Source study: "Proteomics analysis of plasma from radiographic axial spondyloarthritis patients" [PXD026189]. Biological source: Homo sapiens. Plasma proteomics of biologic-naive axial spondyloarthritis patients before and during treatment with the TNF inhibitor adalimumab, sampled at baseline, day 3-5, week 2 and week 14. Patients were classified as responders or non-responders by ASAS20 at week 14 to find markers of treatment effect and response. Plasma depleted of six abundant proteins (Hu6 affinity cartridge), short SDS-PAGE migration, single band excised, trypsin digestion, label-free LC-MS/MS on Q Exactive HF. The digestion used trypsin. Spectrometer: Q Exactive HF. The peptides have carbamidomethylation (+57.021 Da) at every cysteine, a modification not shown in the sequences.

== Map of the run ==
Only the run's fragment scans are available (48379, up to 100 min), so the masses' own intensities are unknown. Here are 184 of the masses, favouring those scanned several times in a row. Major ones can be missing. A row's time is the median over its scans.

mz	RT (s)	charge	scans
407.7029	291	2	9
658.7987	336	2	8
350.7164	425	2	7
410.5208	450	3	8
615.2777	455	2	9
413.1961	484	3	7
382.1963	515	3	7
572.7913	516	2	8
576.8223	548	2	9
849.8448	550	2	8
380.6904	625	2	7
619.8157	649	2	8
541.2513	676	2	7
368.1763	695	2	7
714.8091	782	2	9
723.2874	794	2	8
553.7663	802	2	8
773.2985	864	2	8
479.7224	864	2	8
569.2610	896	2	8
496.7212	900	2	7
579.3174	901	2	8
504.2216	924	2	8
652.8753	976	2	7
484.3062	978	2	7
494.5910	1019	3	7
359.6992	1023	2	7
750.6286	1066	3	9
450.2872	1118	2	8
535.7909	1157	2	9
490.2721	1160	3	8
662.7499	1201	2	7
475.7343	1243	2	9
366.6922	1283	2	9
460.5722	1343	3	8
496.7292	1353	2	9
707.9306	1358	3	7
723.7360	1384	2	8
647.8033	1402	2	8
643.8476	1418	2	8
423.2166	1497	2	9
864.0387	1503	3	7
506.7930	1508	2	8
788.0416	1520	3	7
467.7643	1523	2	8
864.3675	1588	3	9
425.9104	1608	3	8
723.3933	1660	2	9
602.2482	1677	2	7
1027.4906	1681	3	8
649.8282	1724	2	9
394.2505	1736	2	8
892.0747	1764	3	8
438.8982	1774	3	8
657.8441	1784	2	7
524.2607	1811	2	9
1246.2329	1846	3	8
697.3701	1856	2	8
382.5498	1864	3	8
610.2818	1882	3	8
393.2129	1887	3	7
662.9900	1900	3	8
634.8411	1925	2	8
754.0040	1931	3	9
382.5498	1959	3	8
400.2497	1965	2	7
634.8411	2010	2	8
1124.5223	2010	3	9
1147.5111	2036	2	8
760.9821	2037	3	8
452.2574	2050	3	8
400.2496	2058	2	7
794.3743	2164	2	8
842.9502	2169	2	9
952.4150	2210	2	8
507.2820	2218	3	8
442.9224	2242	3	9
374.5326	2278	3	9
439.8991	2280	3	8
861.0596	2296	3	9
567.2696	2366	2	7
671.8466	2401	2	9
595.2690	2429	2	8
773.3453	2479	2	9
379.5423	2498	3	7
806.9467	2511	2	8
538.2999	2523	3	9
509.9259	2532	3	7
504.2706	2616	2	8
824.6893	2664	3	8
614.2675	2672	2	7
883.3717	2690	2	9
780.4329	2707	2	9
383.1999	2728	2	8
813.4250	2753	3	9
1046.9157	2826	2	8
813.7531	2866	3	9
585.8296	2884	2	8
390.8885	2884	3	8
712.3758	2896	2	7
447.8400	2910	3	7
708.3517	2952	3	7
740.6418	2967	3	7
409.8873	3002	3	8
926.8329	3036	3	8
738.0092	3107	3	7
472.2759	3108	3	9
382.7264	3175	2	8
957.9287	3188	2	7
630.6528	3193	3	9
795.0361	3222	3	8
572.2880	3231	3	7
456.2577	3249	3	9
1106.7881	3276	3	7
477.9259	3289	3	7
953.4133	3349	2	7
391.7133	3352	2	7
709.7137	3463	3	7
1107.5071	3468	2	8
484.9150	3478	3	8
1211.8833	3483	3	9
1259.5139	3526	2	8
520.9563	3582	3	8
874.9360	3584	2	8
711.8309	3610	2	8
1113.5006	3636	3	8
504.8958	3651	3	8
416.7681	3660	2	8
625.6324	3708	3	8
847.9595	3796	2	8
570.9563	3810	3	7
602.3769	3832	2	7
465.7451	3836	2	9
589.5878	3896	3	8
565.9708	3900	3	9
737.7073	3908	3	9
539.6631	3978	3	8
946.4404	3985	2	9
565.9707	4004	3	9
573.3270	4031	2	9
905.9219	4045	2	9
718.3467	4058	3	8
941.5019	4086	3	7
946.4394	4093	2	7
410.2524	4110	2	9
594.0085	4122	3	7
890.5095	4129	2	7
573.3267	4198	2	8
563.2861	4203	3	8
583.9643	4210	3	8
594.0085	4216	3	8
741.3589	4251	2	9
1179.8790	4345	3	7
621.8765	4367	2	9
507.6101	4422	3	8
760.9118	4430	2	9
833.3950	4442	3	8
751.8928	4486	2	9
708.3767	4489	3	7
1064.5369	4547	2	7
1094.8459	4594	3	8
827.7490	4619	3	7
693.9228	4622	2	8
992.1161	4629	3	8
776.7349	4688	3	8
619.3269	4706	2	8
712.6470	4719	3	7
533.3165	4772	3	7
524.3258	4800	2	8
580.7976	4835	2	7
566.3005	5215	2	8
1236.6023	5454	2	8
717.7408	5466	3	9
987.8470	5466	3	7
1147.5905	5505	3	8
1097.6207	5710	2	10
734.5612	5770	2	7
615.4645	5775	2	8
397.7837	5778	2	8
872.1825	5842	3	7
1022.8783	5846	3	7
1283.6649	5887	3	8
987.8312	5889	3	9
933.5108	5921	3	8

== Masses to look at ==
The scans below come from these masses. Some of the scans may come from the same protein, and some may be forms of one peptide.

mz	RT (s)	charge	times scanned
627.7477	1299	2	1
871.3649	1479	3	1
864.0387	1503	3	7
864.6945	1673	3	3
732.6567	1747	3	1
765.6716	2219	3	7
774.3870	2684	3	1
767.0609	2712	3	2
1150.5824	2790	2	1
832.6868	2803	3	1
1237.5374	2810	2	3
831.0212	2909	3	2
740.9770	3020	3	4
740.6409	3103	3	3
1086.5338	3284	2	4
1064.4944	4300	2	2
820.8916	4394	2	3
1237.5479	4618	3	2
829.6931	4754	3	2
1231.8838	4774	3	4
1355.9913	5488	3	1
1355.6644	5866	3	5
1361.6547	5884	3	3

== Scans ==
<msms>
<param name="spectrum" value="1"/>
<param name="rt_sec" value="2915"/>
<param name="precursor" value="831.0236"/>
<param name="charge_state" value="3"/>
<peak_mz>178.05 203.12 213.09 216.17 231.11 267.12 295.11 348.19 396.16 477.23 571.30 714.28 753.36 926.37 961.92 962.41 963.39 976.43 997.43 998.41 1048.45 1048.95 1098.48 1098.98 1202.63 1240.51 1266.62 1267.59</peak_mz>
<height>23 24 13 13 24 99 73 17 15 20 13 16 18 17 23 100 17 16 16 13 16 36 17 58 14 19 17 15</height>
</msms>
Putative IDs:
  M[Oxidation]FTTAPDQVDKEDEDFQ[Deamidated]ESNK	toss-up, 60%
  M[Oxidation]FTTAPDQ[Deamidated]VDKEDEDFQESNK	long shot, 15%
  M[Oxidation]FTTAPDQVDKEDEDFQESNK with an M+1 precursor	long shot, 10%
Interpreted peaks for the leading candidate:
213.09	internal-PD
231.11	b2-CH4SO
267.12	a2
295.11	b2
348.19	y3
396.16	b3
477.23	y4
962.41	y16²⁺
1048.45	y18²⁺
1048.95	y18²⁺ M+1
1098.98	y19²⁺

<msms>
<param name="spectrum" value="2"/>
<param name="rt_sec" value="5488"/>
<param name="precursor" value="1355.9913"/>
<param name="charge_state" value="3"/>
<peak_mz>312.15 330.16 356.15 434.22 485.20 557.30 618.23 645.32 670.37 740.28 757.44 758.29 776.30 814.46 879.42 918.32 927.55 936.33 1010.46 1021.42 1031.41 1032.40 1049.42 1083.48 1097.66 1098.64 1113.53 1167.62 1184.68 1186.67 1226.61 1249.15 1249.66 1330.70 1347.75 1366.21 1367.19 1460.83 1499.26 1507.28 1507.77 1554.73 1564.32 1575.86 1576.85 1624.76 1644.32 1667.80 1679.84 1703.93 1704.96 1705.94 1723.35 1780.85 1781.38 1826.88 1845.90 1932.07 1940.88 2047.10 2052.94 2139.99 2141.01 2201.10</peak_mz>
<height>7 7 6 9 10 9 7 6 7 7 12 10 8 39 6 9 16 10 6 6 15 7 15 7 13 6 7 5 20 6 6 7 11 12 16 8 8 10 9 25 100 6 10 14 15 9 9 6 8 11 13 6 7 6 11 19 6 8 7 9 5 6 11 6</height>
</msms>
Putative IDs:
  IDTINLFPATLFDAYMVAQNPGEWMLSCQNLNHLK with an M+1 precursor	very likely, 90%
Interpreted peaks:
312.15	b3-H2O
330.16	b3
557.30	b5
670.37	b6
1113.53	y9
1226.61	y10
1624.76	y28²⁺
1826.88	b16
1940.88	y16
2139.99	y18

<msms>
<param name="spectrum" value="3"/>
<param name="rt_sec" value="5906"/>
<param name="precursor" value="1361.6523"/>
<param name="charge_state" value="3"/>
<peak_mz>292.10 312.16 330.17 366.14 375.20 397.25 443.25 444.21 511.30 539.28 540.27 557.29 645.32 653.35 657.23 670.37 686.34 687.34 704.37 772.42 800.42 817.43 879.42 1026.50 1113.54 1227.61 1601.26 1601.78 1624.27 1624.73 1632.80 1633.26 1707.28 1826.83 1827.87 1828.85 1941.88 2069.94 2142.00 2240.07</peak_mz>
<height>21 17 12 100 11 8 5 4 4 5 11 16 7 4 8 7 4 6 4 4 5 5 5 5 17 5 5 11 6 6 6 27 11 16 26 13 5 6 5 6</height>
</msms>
Putative IDs:
  IDTINLFPATLFDAYM[Oxidation]VAQN[Deamidated]PGEWMLSCQNLNHLK with an M+1 precursor	very likely, 85%
Interpreted peaks:
312.16	b3-H2O
330.17	b3
375.20	internal-NLF
397.25	y3
443.25	b4
444.21	internal-DTIN
511.30	y4
539.28	b5-H2O
540.27	b5-NH3
557.29	b5
645.32	internal-PATLFD
653.35	b6-NH3
670.37	b6
800.42	b7-NH3
817.43	b7
1026.50	y8
1113.54	y9
1601.26	y28-CH4SO²⁺
1624.27	y28-H2O²⁺
1624.73	y28-NH3²⁺
1633.26	y28²⁺
1826.83	y15
1941.88	y16
2069.94	y17
2240.07	y19

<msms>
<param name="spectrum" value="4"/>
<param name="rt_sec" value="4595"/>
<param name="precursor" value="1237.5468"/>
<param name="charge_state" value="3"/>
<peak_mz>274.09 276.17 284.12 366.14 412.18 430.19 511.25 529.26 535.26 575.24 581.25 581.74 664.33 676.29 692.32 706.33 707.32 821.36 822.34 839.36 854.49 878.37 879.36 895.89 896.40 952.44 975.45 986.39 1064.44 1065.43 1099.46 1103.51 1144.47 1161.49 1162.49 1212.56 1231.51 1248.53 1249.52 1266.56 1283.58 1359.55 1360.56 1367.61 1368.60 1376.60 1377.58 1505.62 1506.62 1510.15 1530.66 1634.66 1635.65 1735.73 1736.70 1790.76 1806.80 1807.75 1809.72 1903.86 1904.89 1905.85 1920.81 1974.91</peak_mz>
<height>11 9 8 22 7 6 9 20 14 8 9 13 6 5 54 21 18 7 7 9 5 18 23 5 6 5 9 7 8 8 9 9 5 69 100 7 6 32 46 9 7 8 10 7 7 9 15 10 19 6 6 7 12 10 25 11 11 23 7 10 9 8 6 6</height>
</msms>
Putative IDs:
  ADDKVYPGEQYTYM[Oxidation]LLATEEQ[Deamidated]SPGEGDGNCVTR	likely, 75%
  ADDKVYPGEQYTYM[Oxidation]LLATEEQSPGEGDGN[Deamidated]CVTR	long shot, 15%
The peaks do not settle the modification site.
Interpreted peaks for the leading candidate:
276.17	y2
284.12	internal-PGE
412.18	b4-H2O
430.19	b4
511.25	b5-H2O
529.26	b5
535.26	y4
581.25	y11²⁺
664.33	a6
692.32	b6
706.33	y6
821.36	y7
839.36	b14²⁺
878.37	y8
895.89	b15²⁺
952.44	b16²⁺
975.45	b9
1064.44	y10
1103.51	b10
1144.47	y11-NH3
1161.49	y11
1231.51	y12-NH3
1248.53	y12
1249.52	b11-NH3
1266.56	b11
1359.55	y13-H2O
1360.56	y13-NH3
1367.61	b12
1368.60	y24²⁺
1377.58	y13
1506.62	y14
1510.15	y27²⁺
1530.66	b13
1635.65	y15
1736.70	y16
1807.75	y17
1903.86	b16
1920.81	y18
1974.91	b17

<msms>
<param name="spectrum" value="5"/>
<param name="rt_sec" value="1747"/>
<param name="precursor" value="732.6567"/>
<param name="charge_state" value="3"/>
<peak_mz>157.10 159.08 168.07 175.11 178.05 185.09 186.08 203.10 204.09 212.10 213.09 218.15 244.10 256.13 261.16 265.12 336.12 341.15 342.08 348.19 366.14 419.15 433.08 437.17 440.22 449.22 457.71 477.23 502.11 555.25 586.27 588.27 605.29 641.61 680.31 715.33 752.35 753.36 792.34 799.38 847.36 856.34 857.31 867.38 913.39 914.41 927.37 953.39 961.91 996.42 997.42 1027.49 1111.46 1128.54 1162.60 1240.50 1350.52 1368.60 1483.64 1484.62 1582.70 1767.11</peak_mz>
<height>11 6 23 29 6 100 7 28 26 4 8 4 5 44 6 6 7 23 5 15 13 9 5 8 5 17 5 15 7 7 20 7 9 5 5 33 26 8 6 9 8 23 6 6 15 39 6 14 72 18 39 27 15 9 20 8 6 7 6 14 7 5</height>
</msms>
Putative IDs:
  TTAPDQVDKEDEDFQESNK	near certain, 99%
Interpreted peaks:
175.11	a2
185.09	b2-H2O
203.10	b2
213.09	internal-PD
244.10	internal-DQ
256.13	b3-H2O
261.16	y2
341.15	internal-PDQ
348.19	y3
440.22	internal-PDQV
477.23	y4
588.27	y5-NH3
605.29	y5
752.35	y6
847.36	y14-NH3²⁺
867.38	y7
913.39	y15²⁺
953.39	y16-NH3²⁺
961.91	y16²⁺
996.42	y8
997.42	y17²⁺
1111.46	y9
1240.50	y10
1368.60	y11
1483.64	y12
1582.70	y13

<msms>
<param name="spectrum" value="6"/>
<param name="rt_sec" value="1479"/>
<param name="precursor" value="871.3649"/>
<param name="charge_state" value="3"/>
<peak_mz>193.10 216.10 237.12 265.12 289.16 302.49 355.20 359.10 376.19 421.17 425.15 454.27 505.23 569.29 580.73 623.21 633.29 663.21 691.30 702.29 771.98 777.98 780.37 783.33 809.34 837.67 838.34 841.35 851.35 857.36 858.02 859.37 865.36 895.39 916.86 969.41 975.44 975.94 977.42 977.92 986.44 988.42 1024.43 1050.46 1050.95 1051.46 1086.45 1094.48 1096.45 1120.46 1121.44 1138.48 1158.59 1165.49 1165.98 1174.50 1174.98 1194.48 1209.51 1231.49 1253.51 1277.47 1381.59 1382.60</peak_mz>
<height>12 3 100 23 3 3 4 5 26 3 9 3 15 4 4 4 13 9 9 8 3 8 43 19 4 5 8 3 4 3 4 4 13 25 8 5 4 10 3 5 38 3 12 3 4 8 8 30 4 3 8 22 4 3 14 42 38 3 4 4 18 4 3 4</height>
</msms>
Putative IDs:
  TYCSEPEKVDKDNEDFQESNR with a sodium ion in place of a proton (+21.982 Da); the site is not settled	very likely, 90%
Interpreted peaks:
237.12	a2
265.12	b2
289.16	y2
355.20	internal-PEK
376.19	y3
425.15	b3
454.27	internal-PEKV
505.23	y4
623.21	b5-H2O
633.29	y5
691.30	y11²⁺
780.37	y6
783.33	y19³⁺
809.34	y13²⁺
859.37	b14²⁺
865.36	precursor-H2O³⁺
895.39	y7
916.86	b15²⁺
977.42	b8-H2O
977.92	y16-NH3²⁺
986.44	y16²⁺
1024.43	y8
1050.95	y17²⁺
1051.46	y17²⁺ M+1
1094.48	b9
1120.46	y9-H2O
1121.44	y9-NH3
1138.48	y9
1165.49	y19-H2O²⁺
1165.98	y19-NH3²⁺
1174.50	y19²⁺
1231.49	b10
1253.51	y10
1381.59	y11
1382.60	y11 M+1

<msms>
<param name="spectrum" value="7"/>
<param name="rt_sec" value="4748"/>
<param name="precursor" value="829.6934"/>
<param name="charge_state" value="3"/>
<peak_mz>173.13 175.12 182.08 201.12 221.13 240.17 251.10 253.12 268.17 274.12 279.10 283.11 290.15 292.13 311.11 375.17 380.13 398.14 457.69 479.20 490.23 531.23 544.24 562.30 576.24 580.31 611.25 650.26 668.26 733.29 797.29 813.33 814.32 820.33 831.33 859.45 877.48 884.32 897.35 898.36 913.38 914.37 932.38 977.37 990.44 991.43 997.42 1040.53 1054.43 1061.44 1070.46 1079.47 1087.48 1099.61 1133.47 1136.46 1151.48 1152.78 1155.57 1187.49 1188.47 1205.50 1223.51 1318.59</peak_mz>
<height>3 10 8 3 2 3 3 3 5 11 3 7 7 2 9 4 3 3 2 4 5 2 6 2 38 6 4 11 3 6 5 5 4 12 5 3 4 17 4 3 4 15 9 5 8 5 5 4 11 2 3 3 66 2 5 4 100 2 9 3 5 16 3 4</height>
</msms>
Putative IDs:
  M[Oxidation]YSVNGYTFGSLPGLSM[Oxidation]CAEDR	near certain, 99%
Interpreted peaks:
173.13	internal-SL-CO
175.12	y1
201.12	internal-SL
251.10	internal-YS
268.17	internal-LPG
274.12	internal-FGS-H2O
283.11	a2
290.15	y2
292.13	internal-FGS
311.11	b2
380.13	b3-H2O
398.14	b3
479.20	b4-H2O
490.23	y4
576.24	y10²⁺
611.25	b5
650.26	y5
668.26	b6
733.29	y6-CH4SO
797.29	y6
813.33	b7-H2O
814.32	b7-NH3
820.33	y7-CH4SO
831.33	b7
884.32	y7
914.37	b8-H2O
932.38	b8
990.44	y9-CH4SO
997.42	y8
1054.43	y9
1061.44	b9-H2O
1087.48	y10-CH4SO
1133.47	y10-H2O
1136.46	b10
1151.48	y10
1205.50	b11-H2O
1223.51	b11
1318.59	b12-H2O

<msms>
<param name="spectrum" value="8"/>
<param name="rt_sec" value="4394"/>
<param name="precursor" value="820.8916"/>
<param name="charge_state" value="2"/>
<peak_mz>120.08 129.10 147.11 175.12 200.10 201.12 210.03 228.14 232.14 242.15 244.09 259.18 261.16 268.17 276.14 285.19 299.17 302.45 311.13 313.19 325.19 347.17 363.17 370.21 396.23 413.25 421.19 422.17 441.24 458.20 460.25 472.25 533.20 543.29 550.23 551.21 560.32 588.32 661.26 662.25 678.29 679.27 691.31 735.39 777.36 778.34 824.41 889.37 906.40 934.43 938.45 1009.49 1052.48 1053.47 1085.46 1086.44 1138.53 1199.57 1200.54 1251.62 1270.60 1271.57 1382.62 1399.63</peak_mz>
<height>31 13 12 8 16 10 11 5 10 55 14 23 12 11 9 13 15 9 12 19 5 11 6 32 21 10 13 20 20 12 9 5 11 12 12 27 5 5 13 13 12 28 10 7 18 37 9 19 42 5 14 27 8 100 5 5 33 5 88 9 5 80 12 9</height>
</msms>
Putative IDs:
  AGLQAFFQVQECN[Deamidated]K	likely, 65%
  AGLQAFFQVQ[Deamidated]ECNK	long shot, 15%
The peaks do not settle the modification site.
Interpreted peaks for the leading candidate:
120.08	immonium F
129.10	y1-H2O
147.11	y1
200.10	internal-QA
228.14	internal-QV
242.15	b3
276.14	internal-FQ
299.17	internal-GLQ
313.19	internal-LQA
347.17	internal-QAF
370.21	b4
413.25	a5
422.17	y3
441.24	b5
460.25	internal-LQAF
533.20	y4-H2O
551.21	y4
588.32	b6
661.26	y5-H2O
662.25	y5-NH3
679.27	y5
691.31	y11-H2O²⁺
778.34	y6
889.37	y7-NH3
906.40	y7
1053.47	y8
1200.54	y9
1271.57	y10
1382.62	y11-NH3
1399.63	y11

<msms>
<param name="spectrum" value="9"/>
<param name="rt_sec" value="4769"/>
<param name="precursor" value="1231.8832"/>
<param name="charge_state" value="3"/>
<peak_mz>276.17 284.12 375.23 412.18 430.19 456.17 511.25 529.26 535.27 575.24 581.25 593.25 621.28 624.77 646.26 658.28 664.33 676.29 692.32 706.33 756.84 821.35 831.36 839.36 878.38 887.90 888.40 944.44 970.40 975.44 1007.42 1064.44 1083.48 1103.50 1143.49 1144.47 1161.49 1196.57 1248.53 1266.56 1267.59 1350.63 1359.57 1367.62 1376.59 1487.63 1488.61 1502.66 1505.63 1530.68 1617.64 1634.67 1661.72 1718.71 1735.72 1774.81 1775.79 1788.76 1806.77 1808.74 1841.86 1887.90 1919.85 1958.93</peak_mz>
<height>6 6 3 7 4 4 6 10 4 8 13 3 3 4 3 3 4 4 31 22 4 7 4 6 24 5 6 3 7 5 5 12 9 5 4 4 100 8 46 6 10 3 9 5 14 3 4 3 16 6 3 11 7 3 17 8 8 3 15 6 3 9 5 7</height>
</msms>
Putative IDs:
  ADDKVYPGEQYTYMLLATEEQSPGEGDGNCVTR	near certain, 99%
Interpreted peaks:
276.17	y2
284.12	internal-PGE
375.23	y3
412.18	b4-H2O
430.19	b4
456.17	internal-PGEGD
511.25	b5-H2O
529.26	b5
535.27	y4
581.25	y11²⁺
624.77	y12²⁺
664.33	a6
676.29	internal-PGEQYT
692.32	b6
706.33	y6
756.84	b13-H2O²⁺
821.35	y7
831.36	b14²⁺
878.38	y8
887.90	b15²⁺
888.40	b15²⁺ M+1
944.44	b16²⁺
975.44	b9
1007.42	y9
1064.44	y10
1103.50	b10
1143.49	y11-H2O
1144.47	y11-NH3
1161.49	y11
1248.53	y12
1266.56	b11
1359.57	y13-NH3
1367.62	b12
1376.59	y13
1487.63	y14-H2O
1488.61	y14-NH3
1505.63	y14
1530.68	b13
1617.64	y15-NH3
1634.67	y15
1661.72	b14
1735.72	y16
1774.81	b15
1788.76	y17-H2O
1806.77	y17
1887.90	b16
1919.85	y18
1958.93	b17

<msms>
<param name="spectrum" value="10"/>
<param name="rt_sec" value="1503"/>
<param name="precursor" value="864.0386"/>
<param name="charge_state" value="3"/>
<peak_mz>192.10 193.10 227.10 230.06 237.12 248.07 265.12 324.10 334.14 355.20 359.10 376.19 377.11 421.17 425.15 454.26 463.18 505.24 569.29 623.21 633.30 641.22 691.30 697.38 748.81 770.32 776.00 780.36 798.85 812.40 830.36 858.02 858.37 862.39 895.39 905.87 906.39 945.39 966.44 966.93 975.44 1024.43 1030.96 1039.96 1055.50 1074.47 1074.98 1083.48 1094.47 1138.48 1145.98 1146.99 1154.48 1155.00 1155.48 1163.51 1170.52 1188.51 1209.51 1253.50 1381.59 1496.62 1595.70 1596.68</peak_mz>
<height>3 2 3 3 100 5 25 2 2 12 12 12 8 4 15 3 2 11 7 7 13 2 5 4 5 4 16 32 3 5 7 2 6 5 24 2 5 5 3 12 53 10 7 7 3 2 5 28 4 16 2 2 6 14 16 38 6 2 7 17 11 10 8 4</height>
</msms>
Relative to scan 6, the neutral mass is about 21.98 Da lighter. Shared peaks include scan 6's y5, y6, y7, y8, y9, y10, y11 and y11²⁺. Shifted by that mass, divided by the ion's charge: that scan's b10 to 1209.51, b15²⁺ to 905.87, y16²⁺ to 975.44, y17²⁺ to 1039.96, y19²⁺ to 1163.51.
Putative IDs:
  TYCSEPEKVDKDNEDFQESNR	near certain, 99%
Interpreted peaks:
227.10	internal-EP
230.06	internal-CS-H2O
237.12	a2
248.07	internal-CS
265.12	b2
324.10	internal-YC
355.20	internal-PEK
359.10	internal-CSE-H2O
376.19	y3
377.11	internal-CSE
425.15	b3
454.26	internal-PEKV
505.24	y4
569.29	internal-PEKVD
623.21	b5-H2O
633.30	y5
641.22	b5
691.30	y11²⁺
697.38	internal-PEKVDK
748.81	y12²⁺
776.00	y19³⁺
780.36	y6
830.36	y20³⁺
858.02	precursor-H2O³⁺
858.37	precursor-NH3³⁺
862.39	y14²⁺
895.39	y7
905.87	b15²⁺
966.44	y16-H2O²⁺
966.93	y16-NH3²⁺
975.44	y16²⁺
1024.43	y8
1030.96	y17-H2O²⁺
1039.96	y17²⁺
1074.47	y18-H2O²⁺
1074.98	y18-NH3²⁺
1083.48	y18²⁺
1094.47	b9
1138.48	y9
1154.48	y19-H2O²⁺
1155.00	y19-NH3²⁺
1163.51	y19²⁺
1209.51	b10
1253.50	y10
1381.59	y11
1496.62	y12
1595.70	y13

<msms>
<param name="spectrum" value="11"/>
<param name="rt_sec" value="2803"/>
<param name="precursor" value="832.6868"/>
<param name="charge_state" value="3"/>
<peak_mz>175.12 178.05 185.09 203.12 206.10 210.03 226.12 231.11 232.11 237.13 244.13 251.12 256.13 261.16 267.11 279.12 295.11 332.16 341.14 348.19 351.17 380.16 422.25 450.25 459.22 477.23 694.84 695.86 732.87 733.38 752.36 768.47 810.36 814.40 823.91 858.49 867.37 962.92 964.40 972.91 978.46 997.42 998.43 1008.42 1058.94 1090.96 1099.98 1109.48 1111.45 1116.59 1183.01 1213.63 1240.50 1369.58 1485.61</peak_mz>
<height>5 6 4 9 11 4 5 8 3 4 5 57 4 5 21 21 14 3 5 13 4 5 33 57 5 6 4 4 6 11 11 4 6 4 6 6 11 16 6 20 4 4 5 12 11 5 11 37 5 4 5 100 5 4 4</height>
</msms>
Compared with scan 5, the neutral mass is about 300.09 Da heavier. The peaks in common include scan 5's y2, y3, y4, y6, y7, y9 and y10.
Putative IDs:
  MFTTAPDQVDKEDEDFQESNK and a sodium ion in place of a proton (+21.982 Da), position not fixed by the fragments	very likely, 90%
Interpreted peaks:
244.13	y2-NH3
251.12	a2
261.16	y2
279.12	b2
348.19	y3
380.16	b3
459.22	y4-H2O
477.23	y4
752.36	y6
867.37	y7
964.40	y16-NH3²⁺
972.91	y16²⁺
1008.42	y17²⁺
1058.94	y18²⁺
1109.48	y19²⁺
1111.45	y9
1183.01	y20²⁺
1240.50	y10

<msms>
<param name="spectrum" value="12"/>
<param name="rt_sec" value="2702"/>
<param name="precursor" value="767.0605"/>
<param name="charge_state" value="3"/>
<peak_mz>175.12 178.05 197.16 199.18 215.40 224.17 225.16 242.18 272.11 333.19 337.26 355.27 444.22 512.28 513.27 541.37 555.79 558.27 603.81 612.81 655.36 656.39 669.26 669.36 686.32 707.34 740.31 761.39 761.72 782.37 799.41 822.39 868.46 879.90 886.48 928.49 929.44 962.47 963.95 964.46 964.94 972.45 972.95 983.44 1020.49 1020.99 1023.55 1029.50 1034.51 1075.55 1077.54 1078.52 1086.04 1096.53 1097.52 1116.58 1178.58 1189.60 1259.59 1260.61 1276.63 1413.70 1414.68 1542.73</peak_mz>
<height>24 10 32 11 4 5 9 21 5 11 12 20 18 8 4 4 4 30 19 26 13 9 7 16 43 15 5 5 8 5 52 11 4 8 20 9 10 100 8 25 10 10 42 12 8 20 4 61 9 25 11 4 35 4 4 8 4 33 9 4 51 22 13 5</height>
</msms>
Putative IDs:
  KLISVDTEHSNIYLQNGPDR	near certain, 99%
Interpreted peaks:
175.12	y1
224.17	b2-H2O
225.16	b2-NH3
242.18	b2
337.26	b3-H2O
355.27	b3
444.22	y4
512.28	b9²⁺
541.37	b5
555.79	b10²⁺
558.27	y5
603.81	b11-H2O²⁺
612.81	b11²⁺
656.39	b6
669.36	b12²⁺
686.32	y6
707.34	y12²⁺
761.39	precursor-NH3³⁺
761.72	precursor-NH3³⁺ M+1
782.37	y7-NH3
799.41	y7
822.39	y14²⁺
868.46	b8-H2O
879.90	y15²⁺
886.48	b8
928.49	b16²⁺
929.44	y16²⁺
962.47	y8
963.95	y17-H2O²⁺
964.46	y17-NH3²⁺
972.95	y17²⁺
1020.49	y18-H2O²⁺
1020.99	y18-NH3²⁺
1023.55	b9
1029.50	y18²⁺
1075.55	y9
1077.54	y19-NH3²⁺
1086.04	y19²⁺
1189.60	y10
1259.59	y11-NH3
1276.63	y11
1413.70	y12
1542.73	y13

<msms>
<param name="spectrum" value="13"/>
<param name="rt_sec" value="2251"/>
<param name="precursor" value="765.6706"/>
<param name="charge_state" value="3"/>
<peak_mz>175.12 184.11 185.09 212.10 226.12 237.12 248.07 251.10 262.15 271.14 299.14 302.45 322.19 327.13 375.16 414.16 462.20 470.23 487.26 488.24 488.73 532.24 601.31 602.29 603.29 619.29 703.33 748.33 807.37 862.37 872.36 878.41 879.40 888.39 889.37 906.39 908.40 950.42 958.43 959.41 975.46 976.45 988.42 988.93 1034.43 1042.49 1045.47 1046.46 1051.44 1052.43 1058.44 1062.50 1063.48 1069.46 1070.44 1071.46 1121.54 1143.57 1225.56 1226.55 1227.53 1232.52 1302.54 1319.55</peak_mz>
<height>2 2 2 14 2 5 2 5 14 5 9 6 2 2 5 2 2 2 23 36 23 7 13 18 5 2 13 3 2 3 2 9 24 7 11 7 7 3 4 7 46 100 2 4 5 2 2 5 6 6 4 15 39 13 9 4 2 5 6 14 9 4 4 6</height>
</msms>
Putative IDs:
  FN[Deamidated]KNNEGTYYSPNYNPQ[Deamidated]SR	long shot, 20%
  FNKNN[Deamidated]EGTYYSPNYNPQ[Deamidated]SR	long shot, 15%
  FNKN[Deamidated]NEGTYYSPNYNPQ[Deamidated]SR	long shot, 15%
  FN[Deamidated]KNNEGTYYSPNYN[Deamidated]PQSR	long shot, 15%
The peaks do not settle the modification site.
Interpreted peaks for the leading candidate:
175.12	y1
184.11	internal-PN-CO
185.09	internal-SP
212.10	internal-PN
251.10	internal-YS
262.15	y2
299.14	internal-YY-CO
327.13	internal-YY
375.16	internal-PNY
414.16	internal-YYS
462.20	internal-YSPN
470.23	y4-H2O
488.24	y4
488.73	y8²⁺
532.24	y9²⁺
602.29	y5
619.29	b5
748.33	b6
862.37	y7-NH3
879.40	y7
888.39	b8-H2O
889.37	b8-NH3
906.39	b8
958.43	y8-H2O
959.41	y8-NH3
976.45	y8
1045.47	y9-H2O
1046.46	y9-NH3
1051.44	b9-H2O
1052.43	b9-NH3
1063.48	y9
1069.46	b9
1226.55	y10
1232.52	b10
1302.54	b11-NH3
1319.55	b11

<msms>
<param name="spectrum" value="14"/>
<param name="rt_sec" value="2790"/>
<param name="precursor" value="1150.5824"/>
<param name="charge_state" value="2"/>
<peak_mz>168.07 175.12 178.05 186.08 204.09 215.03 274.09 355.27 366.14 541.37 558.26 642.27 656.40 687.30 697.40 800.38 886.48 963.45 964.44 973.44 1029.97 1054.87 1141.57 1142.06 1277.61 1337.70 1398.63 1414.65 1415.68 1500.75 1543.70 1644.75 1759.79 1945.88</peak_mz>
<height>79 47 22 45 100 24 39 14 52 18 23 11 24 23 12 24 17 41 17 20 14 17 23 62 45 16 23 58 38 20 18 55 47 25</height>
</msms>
Against scan 12, the neutral mass is about 0.99 Da heavier. Shared peaks include scan 12's b3, b5, b6, b8, y1 and y5. Shifted by that mass: scan 12's y6 to 687.30, y7 to 800.38, y8 to 963.45, y11 to 1277.61, y13 to 1543.70.
Putative IDs:
  KLISVDTEHSNIYLQ[Deamidated]NGPDR	very likely, 95%
Interpreted peaks:
175.12	y1
355.27	b3
541.37	b5
558.26	y5
656.40	b6
687.30	y6
800.38	y7
886.48	b8
963.45	y8
964.44	y17-H2O²⁺
973.44	y17²⁺
1141.57	precursor-H2O²⁺
1142.06	precursor-NH3²⁺
1277.61	y11
1337.70	b12
1414.65	y12
1500.75	b13
1543.70	y13
1644.75	y14
1759.79	y15
1945.88	y17

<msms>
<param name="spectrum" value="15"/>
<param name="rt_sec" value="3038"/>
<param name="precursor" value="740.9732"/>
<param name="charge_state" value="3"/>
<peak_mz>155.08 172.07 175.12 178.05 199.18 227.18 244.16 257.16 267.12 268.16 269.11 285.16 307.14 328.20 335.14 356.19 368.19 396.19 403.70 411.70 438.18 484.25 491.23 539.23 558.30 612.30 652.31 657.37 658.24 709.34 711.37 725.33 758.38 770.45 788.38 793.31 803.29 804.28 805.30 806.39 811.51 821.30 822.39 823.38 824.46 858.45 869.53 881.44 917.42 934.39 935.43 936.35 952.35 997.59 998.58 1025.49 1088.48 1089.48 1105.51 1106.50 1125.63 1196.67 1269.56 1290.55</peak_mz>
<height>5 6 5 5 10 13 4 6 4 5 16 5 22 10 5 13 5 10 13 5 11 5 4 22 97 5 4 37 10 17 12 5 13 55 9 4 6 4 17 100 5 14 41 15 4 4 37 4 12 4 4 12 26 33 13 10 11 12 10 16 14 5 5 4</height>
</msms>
Putative IDs:
  MHSM[Oxidation]NGFMYGNQ[Deamidated]PGLTMCK	very likely, 95%
Interpreted peaks:
268.16	internal-PGL
269.11	b2
307.14	y2
335.14	internal-YGN
403.70	y7²⁺
438.18	y3
539.23	y4
652.31	y5
709.34	y6
788.38	y7-H2O
793.31	a7
803.29	b7-H2O
804.28	b7-NH3
806.39	y7
821.30	b7
917.42	y8-H2O
935.43	y8
952.35	b8
1088.48	y10-H2O
1089.48	y10-H2O M+1
1106.50	y10
1269.56	y11

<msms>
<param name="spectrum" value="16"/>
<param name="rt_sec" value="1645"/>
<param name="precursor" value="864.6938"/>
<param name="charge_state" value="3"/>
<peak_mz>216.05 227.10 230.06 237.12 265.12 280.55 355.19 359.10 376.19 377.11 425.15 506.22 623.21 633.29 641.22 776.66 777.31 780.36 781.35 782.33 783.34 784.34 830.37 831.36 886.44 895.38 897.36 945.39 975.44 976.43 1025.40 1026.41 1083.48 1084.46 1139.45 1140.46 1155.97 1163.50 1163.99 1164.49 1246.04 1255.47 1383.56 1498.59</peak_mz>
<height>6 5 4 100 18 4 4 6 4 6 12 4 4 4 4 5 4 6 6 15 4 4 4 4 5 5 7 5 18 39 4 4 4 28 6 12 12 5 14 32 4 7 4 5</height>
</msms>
Against scan 10, this peptide measures about 1.97 Da heavier. Recurring here: that scan's b2, b3 and b5. Shifted by that mass: that scan's y6 to 782.33, y7 to 897.36, y8 to 1026.41, y9 to 1140.46, y10 to 1255.47.
Putative IDs:
  TYCSEPEKVDKDNEDFQ[Deamidated]ESN[Deamidated]R	very likely, 90%
Interpreted peaks:
227.10	internal-EP
237.12	a2
265.12	b2
359.10	internal-CSE-H2O
377.11	internal-CSE
425.15	b3
506.22	y4
623.21	b5-H2O
641.22	b5
776.66	y19³⁺
782.33	y6
897.36	y7
976.43	y16²⁺
1026.41	y8
1084.46	y18²⁺
1140.46	y9
1155.97	y19-NH3²⁺
1164.49	y19²⁺
1255.47	y10
1383.56	y11
1498.59	y12

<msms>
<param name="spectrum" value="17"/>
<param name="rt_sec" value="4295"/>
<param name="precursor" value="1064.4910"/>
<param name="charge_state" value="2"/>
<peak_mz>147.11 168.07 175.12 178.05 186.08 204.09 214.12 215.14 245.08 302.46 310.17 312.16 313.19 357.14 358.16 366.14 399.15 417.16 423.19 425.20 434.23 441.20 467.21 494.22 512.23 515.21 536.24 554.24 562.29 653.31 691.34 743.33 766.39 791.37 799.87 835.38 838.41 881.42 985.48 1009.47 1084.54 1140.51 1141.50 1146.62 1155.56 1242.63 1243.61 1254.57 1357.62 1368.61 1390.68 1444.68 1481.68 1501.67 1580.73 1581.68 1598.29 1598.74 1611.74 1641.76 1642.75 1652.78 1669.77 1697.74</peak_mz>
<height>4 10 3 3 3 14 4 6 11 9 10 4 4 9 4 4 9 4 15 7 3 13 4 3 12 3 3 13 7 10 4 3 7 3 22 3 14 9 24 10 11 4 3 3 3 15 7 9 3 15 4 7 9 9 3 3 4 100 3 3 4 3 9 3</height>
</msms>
Putative IDs:
  EN[Deamidated]LTAPGSDSAVFFEQGTTR	near certain, 98%
Interpreted peaks:
175.12	y1
245.08	b2
357.14	internal-PGSD
358.16	b3
434.23	y4
441.20	b4-H2O
512.23	b5-H2O
515.21	internal-PGSDSA
562.29	y5
691.34	y6
791.37	y15-NH3²⁺
799.87	y15²⁺
835.38	y16²⁺
838.41	y7
985.48	y8
1084.54	y9
1155.56	y10
1242.63	y11
1357.62	y12
1444.68	y13
1501.67	y14
1580.73	y15-H2O
1598.74	y15
1652.78	y16-NH3
1669.77	y16

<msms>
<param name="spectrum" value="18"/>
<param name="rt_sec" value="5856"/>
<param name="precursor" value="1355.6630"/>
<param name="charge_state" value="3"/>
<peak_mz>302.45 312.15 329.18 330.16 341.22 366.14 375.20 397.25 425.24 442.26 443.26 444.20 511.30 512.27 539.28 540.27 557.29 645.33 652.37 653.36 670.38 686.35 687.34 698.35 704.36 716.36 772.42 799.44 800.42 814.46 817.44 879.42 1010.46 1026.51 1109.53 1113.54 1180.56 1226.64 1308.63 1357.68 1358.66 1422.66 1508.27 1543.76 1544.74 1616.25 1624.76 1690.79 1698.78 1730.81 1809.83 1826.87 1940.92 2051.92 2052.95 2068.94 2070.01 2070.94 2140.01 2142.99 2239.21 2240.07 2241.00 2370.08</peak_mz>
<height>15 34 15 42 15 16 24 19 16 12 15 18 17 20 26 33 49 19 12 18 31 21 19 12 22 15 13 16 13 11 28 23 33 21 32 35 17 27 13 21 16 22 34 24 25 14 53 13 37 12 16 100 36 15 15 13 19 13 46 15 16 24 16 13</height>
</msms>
Putative IDs:
  IDTINLFPATLFDAYMVAQNPGEWMLSCQNLNHLK	very likely, 90%
Interpreted peaks:
312.15	b3-H2O
329.18	internal-TIN
330.16	b3
341.22	internal-INL
375.20	internal-NLF
425.24	b4-H2O
442.26	internal-TINL
443.26	b4
511.30	y4
539.28	b5-H2O
540.27	b5-NH3
557.29	b5
645.33	internal-PATLFD
652.37	b6-H2O
653.36	b6-NH3
670.38	b6
799.44	b7-H2O
800.42	b7-NH3
817.44	b7
1026.51	y8
1113.54	y9
1226.64	y10
1357.68	y11
1543.76	y12
1616.25	y28-NH3²⁺
1624.76	y28²⁺
1809.83	y15-NH3
1826.87	b16
1940.92	y16
2051.92	y17-NH3
2068.94	y17
2140.01	y18
2370.08	y20

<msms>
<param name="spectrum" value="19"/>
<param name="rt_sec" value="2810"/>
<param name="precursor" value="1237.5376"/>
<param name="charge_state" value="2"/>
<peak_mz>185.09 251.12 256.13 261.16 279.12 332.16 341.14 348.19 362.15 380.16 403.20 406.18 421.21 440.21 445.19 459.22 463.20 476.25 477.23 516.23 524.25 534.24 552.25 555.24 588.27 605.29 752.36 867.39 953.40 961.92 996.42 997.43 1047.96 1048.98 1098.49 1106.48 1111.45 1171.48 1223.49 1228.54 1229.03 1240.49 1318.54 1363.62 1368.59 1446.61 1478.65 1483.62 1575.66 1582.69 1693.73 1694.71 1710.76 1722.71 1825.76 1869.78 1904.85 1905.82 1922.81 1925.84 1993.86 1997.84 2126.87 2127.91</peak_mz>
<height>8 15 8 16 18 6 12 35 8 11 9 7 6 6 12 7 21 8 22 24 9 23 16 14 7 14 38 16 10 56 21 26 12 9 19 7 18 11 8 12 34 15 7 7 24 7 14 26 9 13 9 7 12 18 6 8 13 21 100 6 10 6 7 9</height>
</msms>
Relative to scan 11, this peptide measures about 21.98 Da lighter. The peaks in common include scan 11's b3, y2, y3, y4, y6, y7, y9 and y10. Moved by the same mass, divided by the ion's charge: that scan's y16²⁺ to 961.92, y17²⁺ to 997.43, y18²⁺ to 1047.96, y19²⁺ to 1098.49.
Putative IDs:
  MFTTAPDQVDKEDEDFQESNK	near certain, 99%
Interpreted peaks:
251.12	a2
261.16	y2
279.12	b2
341.14	internal-PDQ
348.19	y3
362.15	b3-H2O
380.16	b3
421.21	internal-FTTA
440.21	internal-PDQV
459.22	y4-H2O
463.20	b4-H2O
477.23	y4
524.25	a5
534.24	b5-H2O
552.25	b5
555.24	internal-PDQVD
588.27	y5-NH3
605.29	y5
752.36	y6
867.39	y7
953.40	y16-NH3²⁺
961.92	y16²⁺
996.42	y8
997.43	y17²⁺
1047.96	y18²⁺
1098.49	y19²⁺
1106.48	b10
1111.45	y9
1228.54	precursor-H2O²⁺
1229.03	precursor-NH3²⁺
1240.49	y10
1363.62	b12
1368.59	y11
1478.65	b13
1483.62	y12
1582.69	y13
1693.73	y14-NH3
1694.71	a15
1710.76	y14
1722.71	b15
1825.76	y15
1869.78	b16
1905.82	y16-NH3
1922.81	y16
1993.86	y17
1997.84	b17
2126.87	b18

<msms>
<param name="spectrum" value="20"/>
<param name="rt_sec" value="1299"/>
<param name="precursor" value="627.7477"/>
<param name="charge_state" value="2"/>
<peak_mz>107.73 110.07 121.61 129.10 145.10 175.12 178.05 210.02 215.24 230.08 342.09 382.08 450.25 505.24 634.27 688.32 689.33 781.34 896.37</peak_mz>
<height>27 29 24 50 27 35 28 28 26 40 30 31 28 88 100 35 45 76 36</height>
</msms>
Putative IDs:
  DNEDFQ[Deamidated]ESNR	very likely, 90%
  DNEDFQESN[Deamidated]R	long shot, 5%
The peaks do not settle the modification site.
Interpreted peaks for the leading candidate:
175.12	y1
230.08	b2
342.09	b3-NH3
505.24	y4
634.27	y5
781.34	y6
896.37	y7

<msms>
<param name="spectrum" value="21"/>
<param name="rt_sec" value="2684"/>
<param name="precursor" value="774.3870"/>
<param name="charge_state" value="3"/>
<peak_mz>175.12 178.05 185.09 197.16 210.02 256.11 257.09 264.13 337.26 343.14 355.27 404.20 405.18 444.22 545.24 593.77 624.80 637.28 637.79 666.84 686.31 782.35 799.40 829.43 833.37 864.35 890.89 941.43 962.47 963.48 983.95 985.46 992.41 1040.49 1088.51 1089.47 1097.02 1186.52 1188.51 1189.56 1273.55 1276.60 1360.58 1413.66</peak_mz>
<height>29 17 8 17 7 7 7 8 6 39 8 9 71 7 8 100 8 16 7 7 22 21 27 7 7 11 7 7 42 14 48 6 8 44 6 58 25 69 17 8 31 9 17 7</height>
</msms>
Against scan 12, this peptide measures about 21.98 Da heavier. Recurring here: that scan's b3, y1, y4, y6, y7, y8 and y11. Moved by the same mass, divided by the ion's charge: scan 12's y14²⁺ to 833.37, y15²⁺ to 890.89, y17²⁺ to 983.95, y18²⁺ to 1040.49, y19²⁺ to 1097.02.
Putative IDs:
  KLISVDTEHSNIYLQNGPDR, carrying a sodium ion in place of a proton (+21.982 Da) at an undetermined site	very likely, 90%
Interpreted peaks:
175.12	y1
337.26	b3-H2O
355.27	b3
444.22	y4
686.31	y6
799.40	y7
833.37	y14²⁺
890.89	y15²⁺
962.47	y8
983.95	y17²⁺
1040.49	y18²⁺
1088.51	y19-NH3²⁺
1097.02	y19²⁺
1276.60	y11
1413.66	y12

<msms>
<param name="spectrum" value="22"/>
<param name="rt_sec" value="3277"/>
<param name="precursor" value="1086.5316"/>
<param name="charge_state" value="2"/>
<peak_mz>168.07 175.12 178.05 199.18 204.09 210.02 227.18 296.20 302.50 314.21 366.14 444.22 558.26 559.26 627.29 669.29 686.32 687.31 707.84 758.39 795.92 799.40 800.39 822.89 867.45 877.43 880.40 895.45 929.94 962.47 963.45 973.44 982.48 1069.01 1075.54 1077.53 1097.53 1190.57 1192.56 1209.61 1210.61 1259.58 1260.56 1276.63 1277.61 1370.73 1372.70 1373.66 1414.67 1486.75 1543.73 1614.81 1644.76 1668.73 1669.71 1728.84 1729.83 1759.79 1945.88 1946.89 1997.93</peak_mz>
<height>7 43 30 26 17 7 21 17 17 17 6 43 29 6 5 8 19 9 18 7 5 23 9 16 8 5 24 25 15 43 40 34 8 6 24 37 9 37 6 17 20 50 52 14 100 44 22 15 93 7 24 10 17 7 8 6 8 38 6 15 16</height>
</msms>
Compared with scan 14, the neutral mass is about 128.10 Da lighter. The peaks in common include that scan's y5, y11, y12, y13, y14, y15, y17 and y17²⁺. Moved by the same mass: that scan's b8 to 758.39 (b7 here).
Putative IDs:
  LISVDTEHSN[Deamidated]IYLQNGPDR	near certain, 98%
Interpreted peaks:
175.12	y1
199.18	a2
227.18	b2
296.20	b3-H2O
314.21	b3
444.22	y4
558.26	y5
669.29	y6-NH3
686.32	y6
707.84	y12²⁺
758.39	b7
799.40	y7
822.89	y14²⁺
867.45	a8
877.43	b8-H2O
880.40	y15²⁺
895.45	b8
929.94	y16²⁺
962.47	y8
973.44	y17²⁺
982.48	b9
1075.54	y9
1077.53	precursor-H2O²⁺
1097.53	b10
1190.57	y10
1210.61	b11
1277.61	y11
1373.66	b12
1414.67	y12
1486.75	b13
1543.73	y13
1614.81	b14
1644.76	y14
1728.84	b15
1759.79	y15
1945.88	y17
1997.93	b18

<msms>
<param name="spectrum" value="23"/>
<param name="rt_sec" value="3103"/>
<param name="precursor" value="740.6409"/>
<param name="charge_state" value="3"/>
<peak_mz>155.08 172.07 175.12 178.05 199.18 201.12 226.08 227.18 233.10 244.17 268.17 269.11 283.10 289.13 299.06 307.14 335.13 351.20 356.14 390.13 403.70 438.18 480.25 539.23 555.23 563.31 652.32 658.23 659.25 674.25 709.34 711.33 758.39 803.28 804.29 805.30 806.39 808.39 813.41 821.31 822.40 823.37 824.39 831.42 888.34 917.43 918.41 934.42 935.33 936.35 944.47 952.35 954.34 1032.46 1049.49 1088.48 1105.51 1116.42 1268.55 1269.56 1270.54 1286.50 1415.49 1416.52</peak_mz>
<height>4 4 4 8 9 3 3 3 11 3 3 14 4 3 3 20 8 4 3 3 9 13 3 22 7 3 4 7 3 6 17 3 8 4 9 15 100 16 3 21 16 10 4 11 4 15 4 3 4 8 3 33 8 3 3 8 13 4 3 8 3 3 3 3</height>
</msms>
Relative to scan 15, the neutral mass is about 1.00 Da lighter. The peaks in common include scan 15's b8, y2, y3, y4, y5, y6, y7 and y7²⁺. Shifted by that mass: scan 15's y10 to 1105.51.
Putative IDs:
  MHSM[Oxidation]NGFMYGNQPGLTMCK	very likely, 95%
Interpreted peaks:
155.08	internal-PG
172.07	internal-NG
233.10	internal-TM
268.17	internal-PGL
269.11	b2
289.13	y2-H2O
307.14	y2
335.13	internal-YGN
356.14	b3
403.70	y7²⁺
438.18	y3
539.23	y4
652.32	y5
709.34	y6
804.29	b7-NH3
806.39	y7
821.31	b7
917.43	y8-NH3
935.33	b8-NH3
952.35	b8
1088.48	y10-NH3
1105.51	y10

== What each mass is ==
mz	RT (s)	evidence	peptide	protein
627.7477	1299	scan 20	DNEDFQ[Deamidated]ESNR (site uncertain)	CP
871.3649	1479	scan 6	TYCSEPEKVDKDNEDFQESNR and a sodium ion in place of a proton (+21.982 Da), position not fixed by the fragments	CP
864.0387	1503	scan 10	TYCSEPEKVDKDNEDFQESNR	CP
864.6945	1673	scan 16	TYCSEPEKVDKDNEDFQ[Deamidated]ESN[Deamidated]R	CP
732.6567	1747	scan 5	TTAPDQVDKEDEDFQESNK	CP
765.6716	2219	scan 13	FN[Deamidated]KNNEGTYYSPNYNPQ[Deamidated]SR (only a guess)	CP, if the peptide is right
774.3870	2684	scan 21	KLISVDTEHSNIYLQNGPDR, carrying a sodium ion in place of a proton (+21.982 Da) at an undetermined site	CP
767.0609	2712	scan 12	KLISVDTEHSNIYLQNGPDR	CP
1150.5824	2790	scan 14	KLISVDTEHSNIYLQ[Deamidated]NGPDR	CP
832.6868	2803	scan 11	MFTTAPDQVDKEDEDFQESNK, carrying a sodium ion in place of a proton (+21.982 Da) at an undetermined site	CP
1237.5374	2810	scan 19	MFTTAPDQVDKEDEDFQESNK	CP
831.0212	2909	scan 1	M[Oxidation]FTTAPDQVDKEDEDFQ[Deamidated]ESNK (modification uncertain)	CP
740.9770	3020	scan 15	MHSM[Oxidation]NGFMYGNQ[Deamidated]PGLTMCK	CP
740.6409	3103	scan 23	MHSM[Oxidation]NGFMYGNQPGLTMCK	CP
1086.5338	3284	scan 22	LISVDTEHSN[Deamidated]IYLQNGPDR	CP
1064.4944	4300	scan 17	EN[Deamidated]LTAPGSDSAVFFEQGTTR	CP
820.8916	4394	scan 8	AGLQAFFQVQECN[Deamidated]K (uncertain)	CP, if the peptide is right
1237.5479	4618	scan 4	ADDKVYPGEQYTYM[Oxidation]LLATEEQ[Deamidated]SPGEGDGNCVTR (site uncertain)	CP
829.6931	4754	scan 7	M[Oxidation]YSVNGYTFGSLPGLSM[Oxidation]CAEDR	CP
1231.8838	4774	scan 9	ADDKVYPGEQYTYMLLATEEQSPGEGDGNCVTR	CP
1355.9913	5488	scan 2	IDTINLFPATLFDAYMVAQNPGEWMLSCQNLNHLK with an M+1 precursor	CP
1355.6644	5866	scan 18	IDTINLFPATLFDAYMVAQNPGEWMLSCQNLNHLK	CP
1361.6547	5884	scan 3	IDTINLFPATLFDAYM[Oxidation]VAQN[Deamidated]PGEWMLSCQNLNHLK with an M+1 precursor	CP

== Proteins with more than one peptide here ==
- Scans 1, 2, 3, 4, 5, 6, 7, 9, 10, 11, 12, 14, 15, 16, 17, 18, 19, 20, 21, 22 and 23: 11 peptides of Ceruloplasmin (CP, P00450). These scans cover residues 43-62, 145-177, 238-280, 311-345, 396-415 and 599-638 of its 1065 residues. Scans 8 and 13 may belong here too.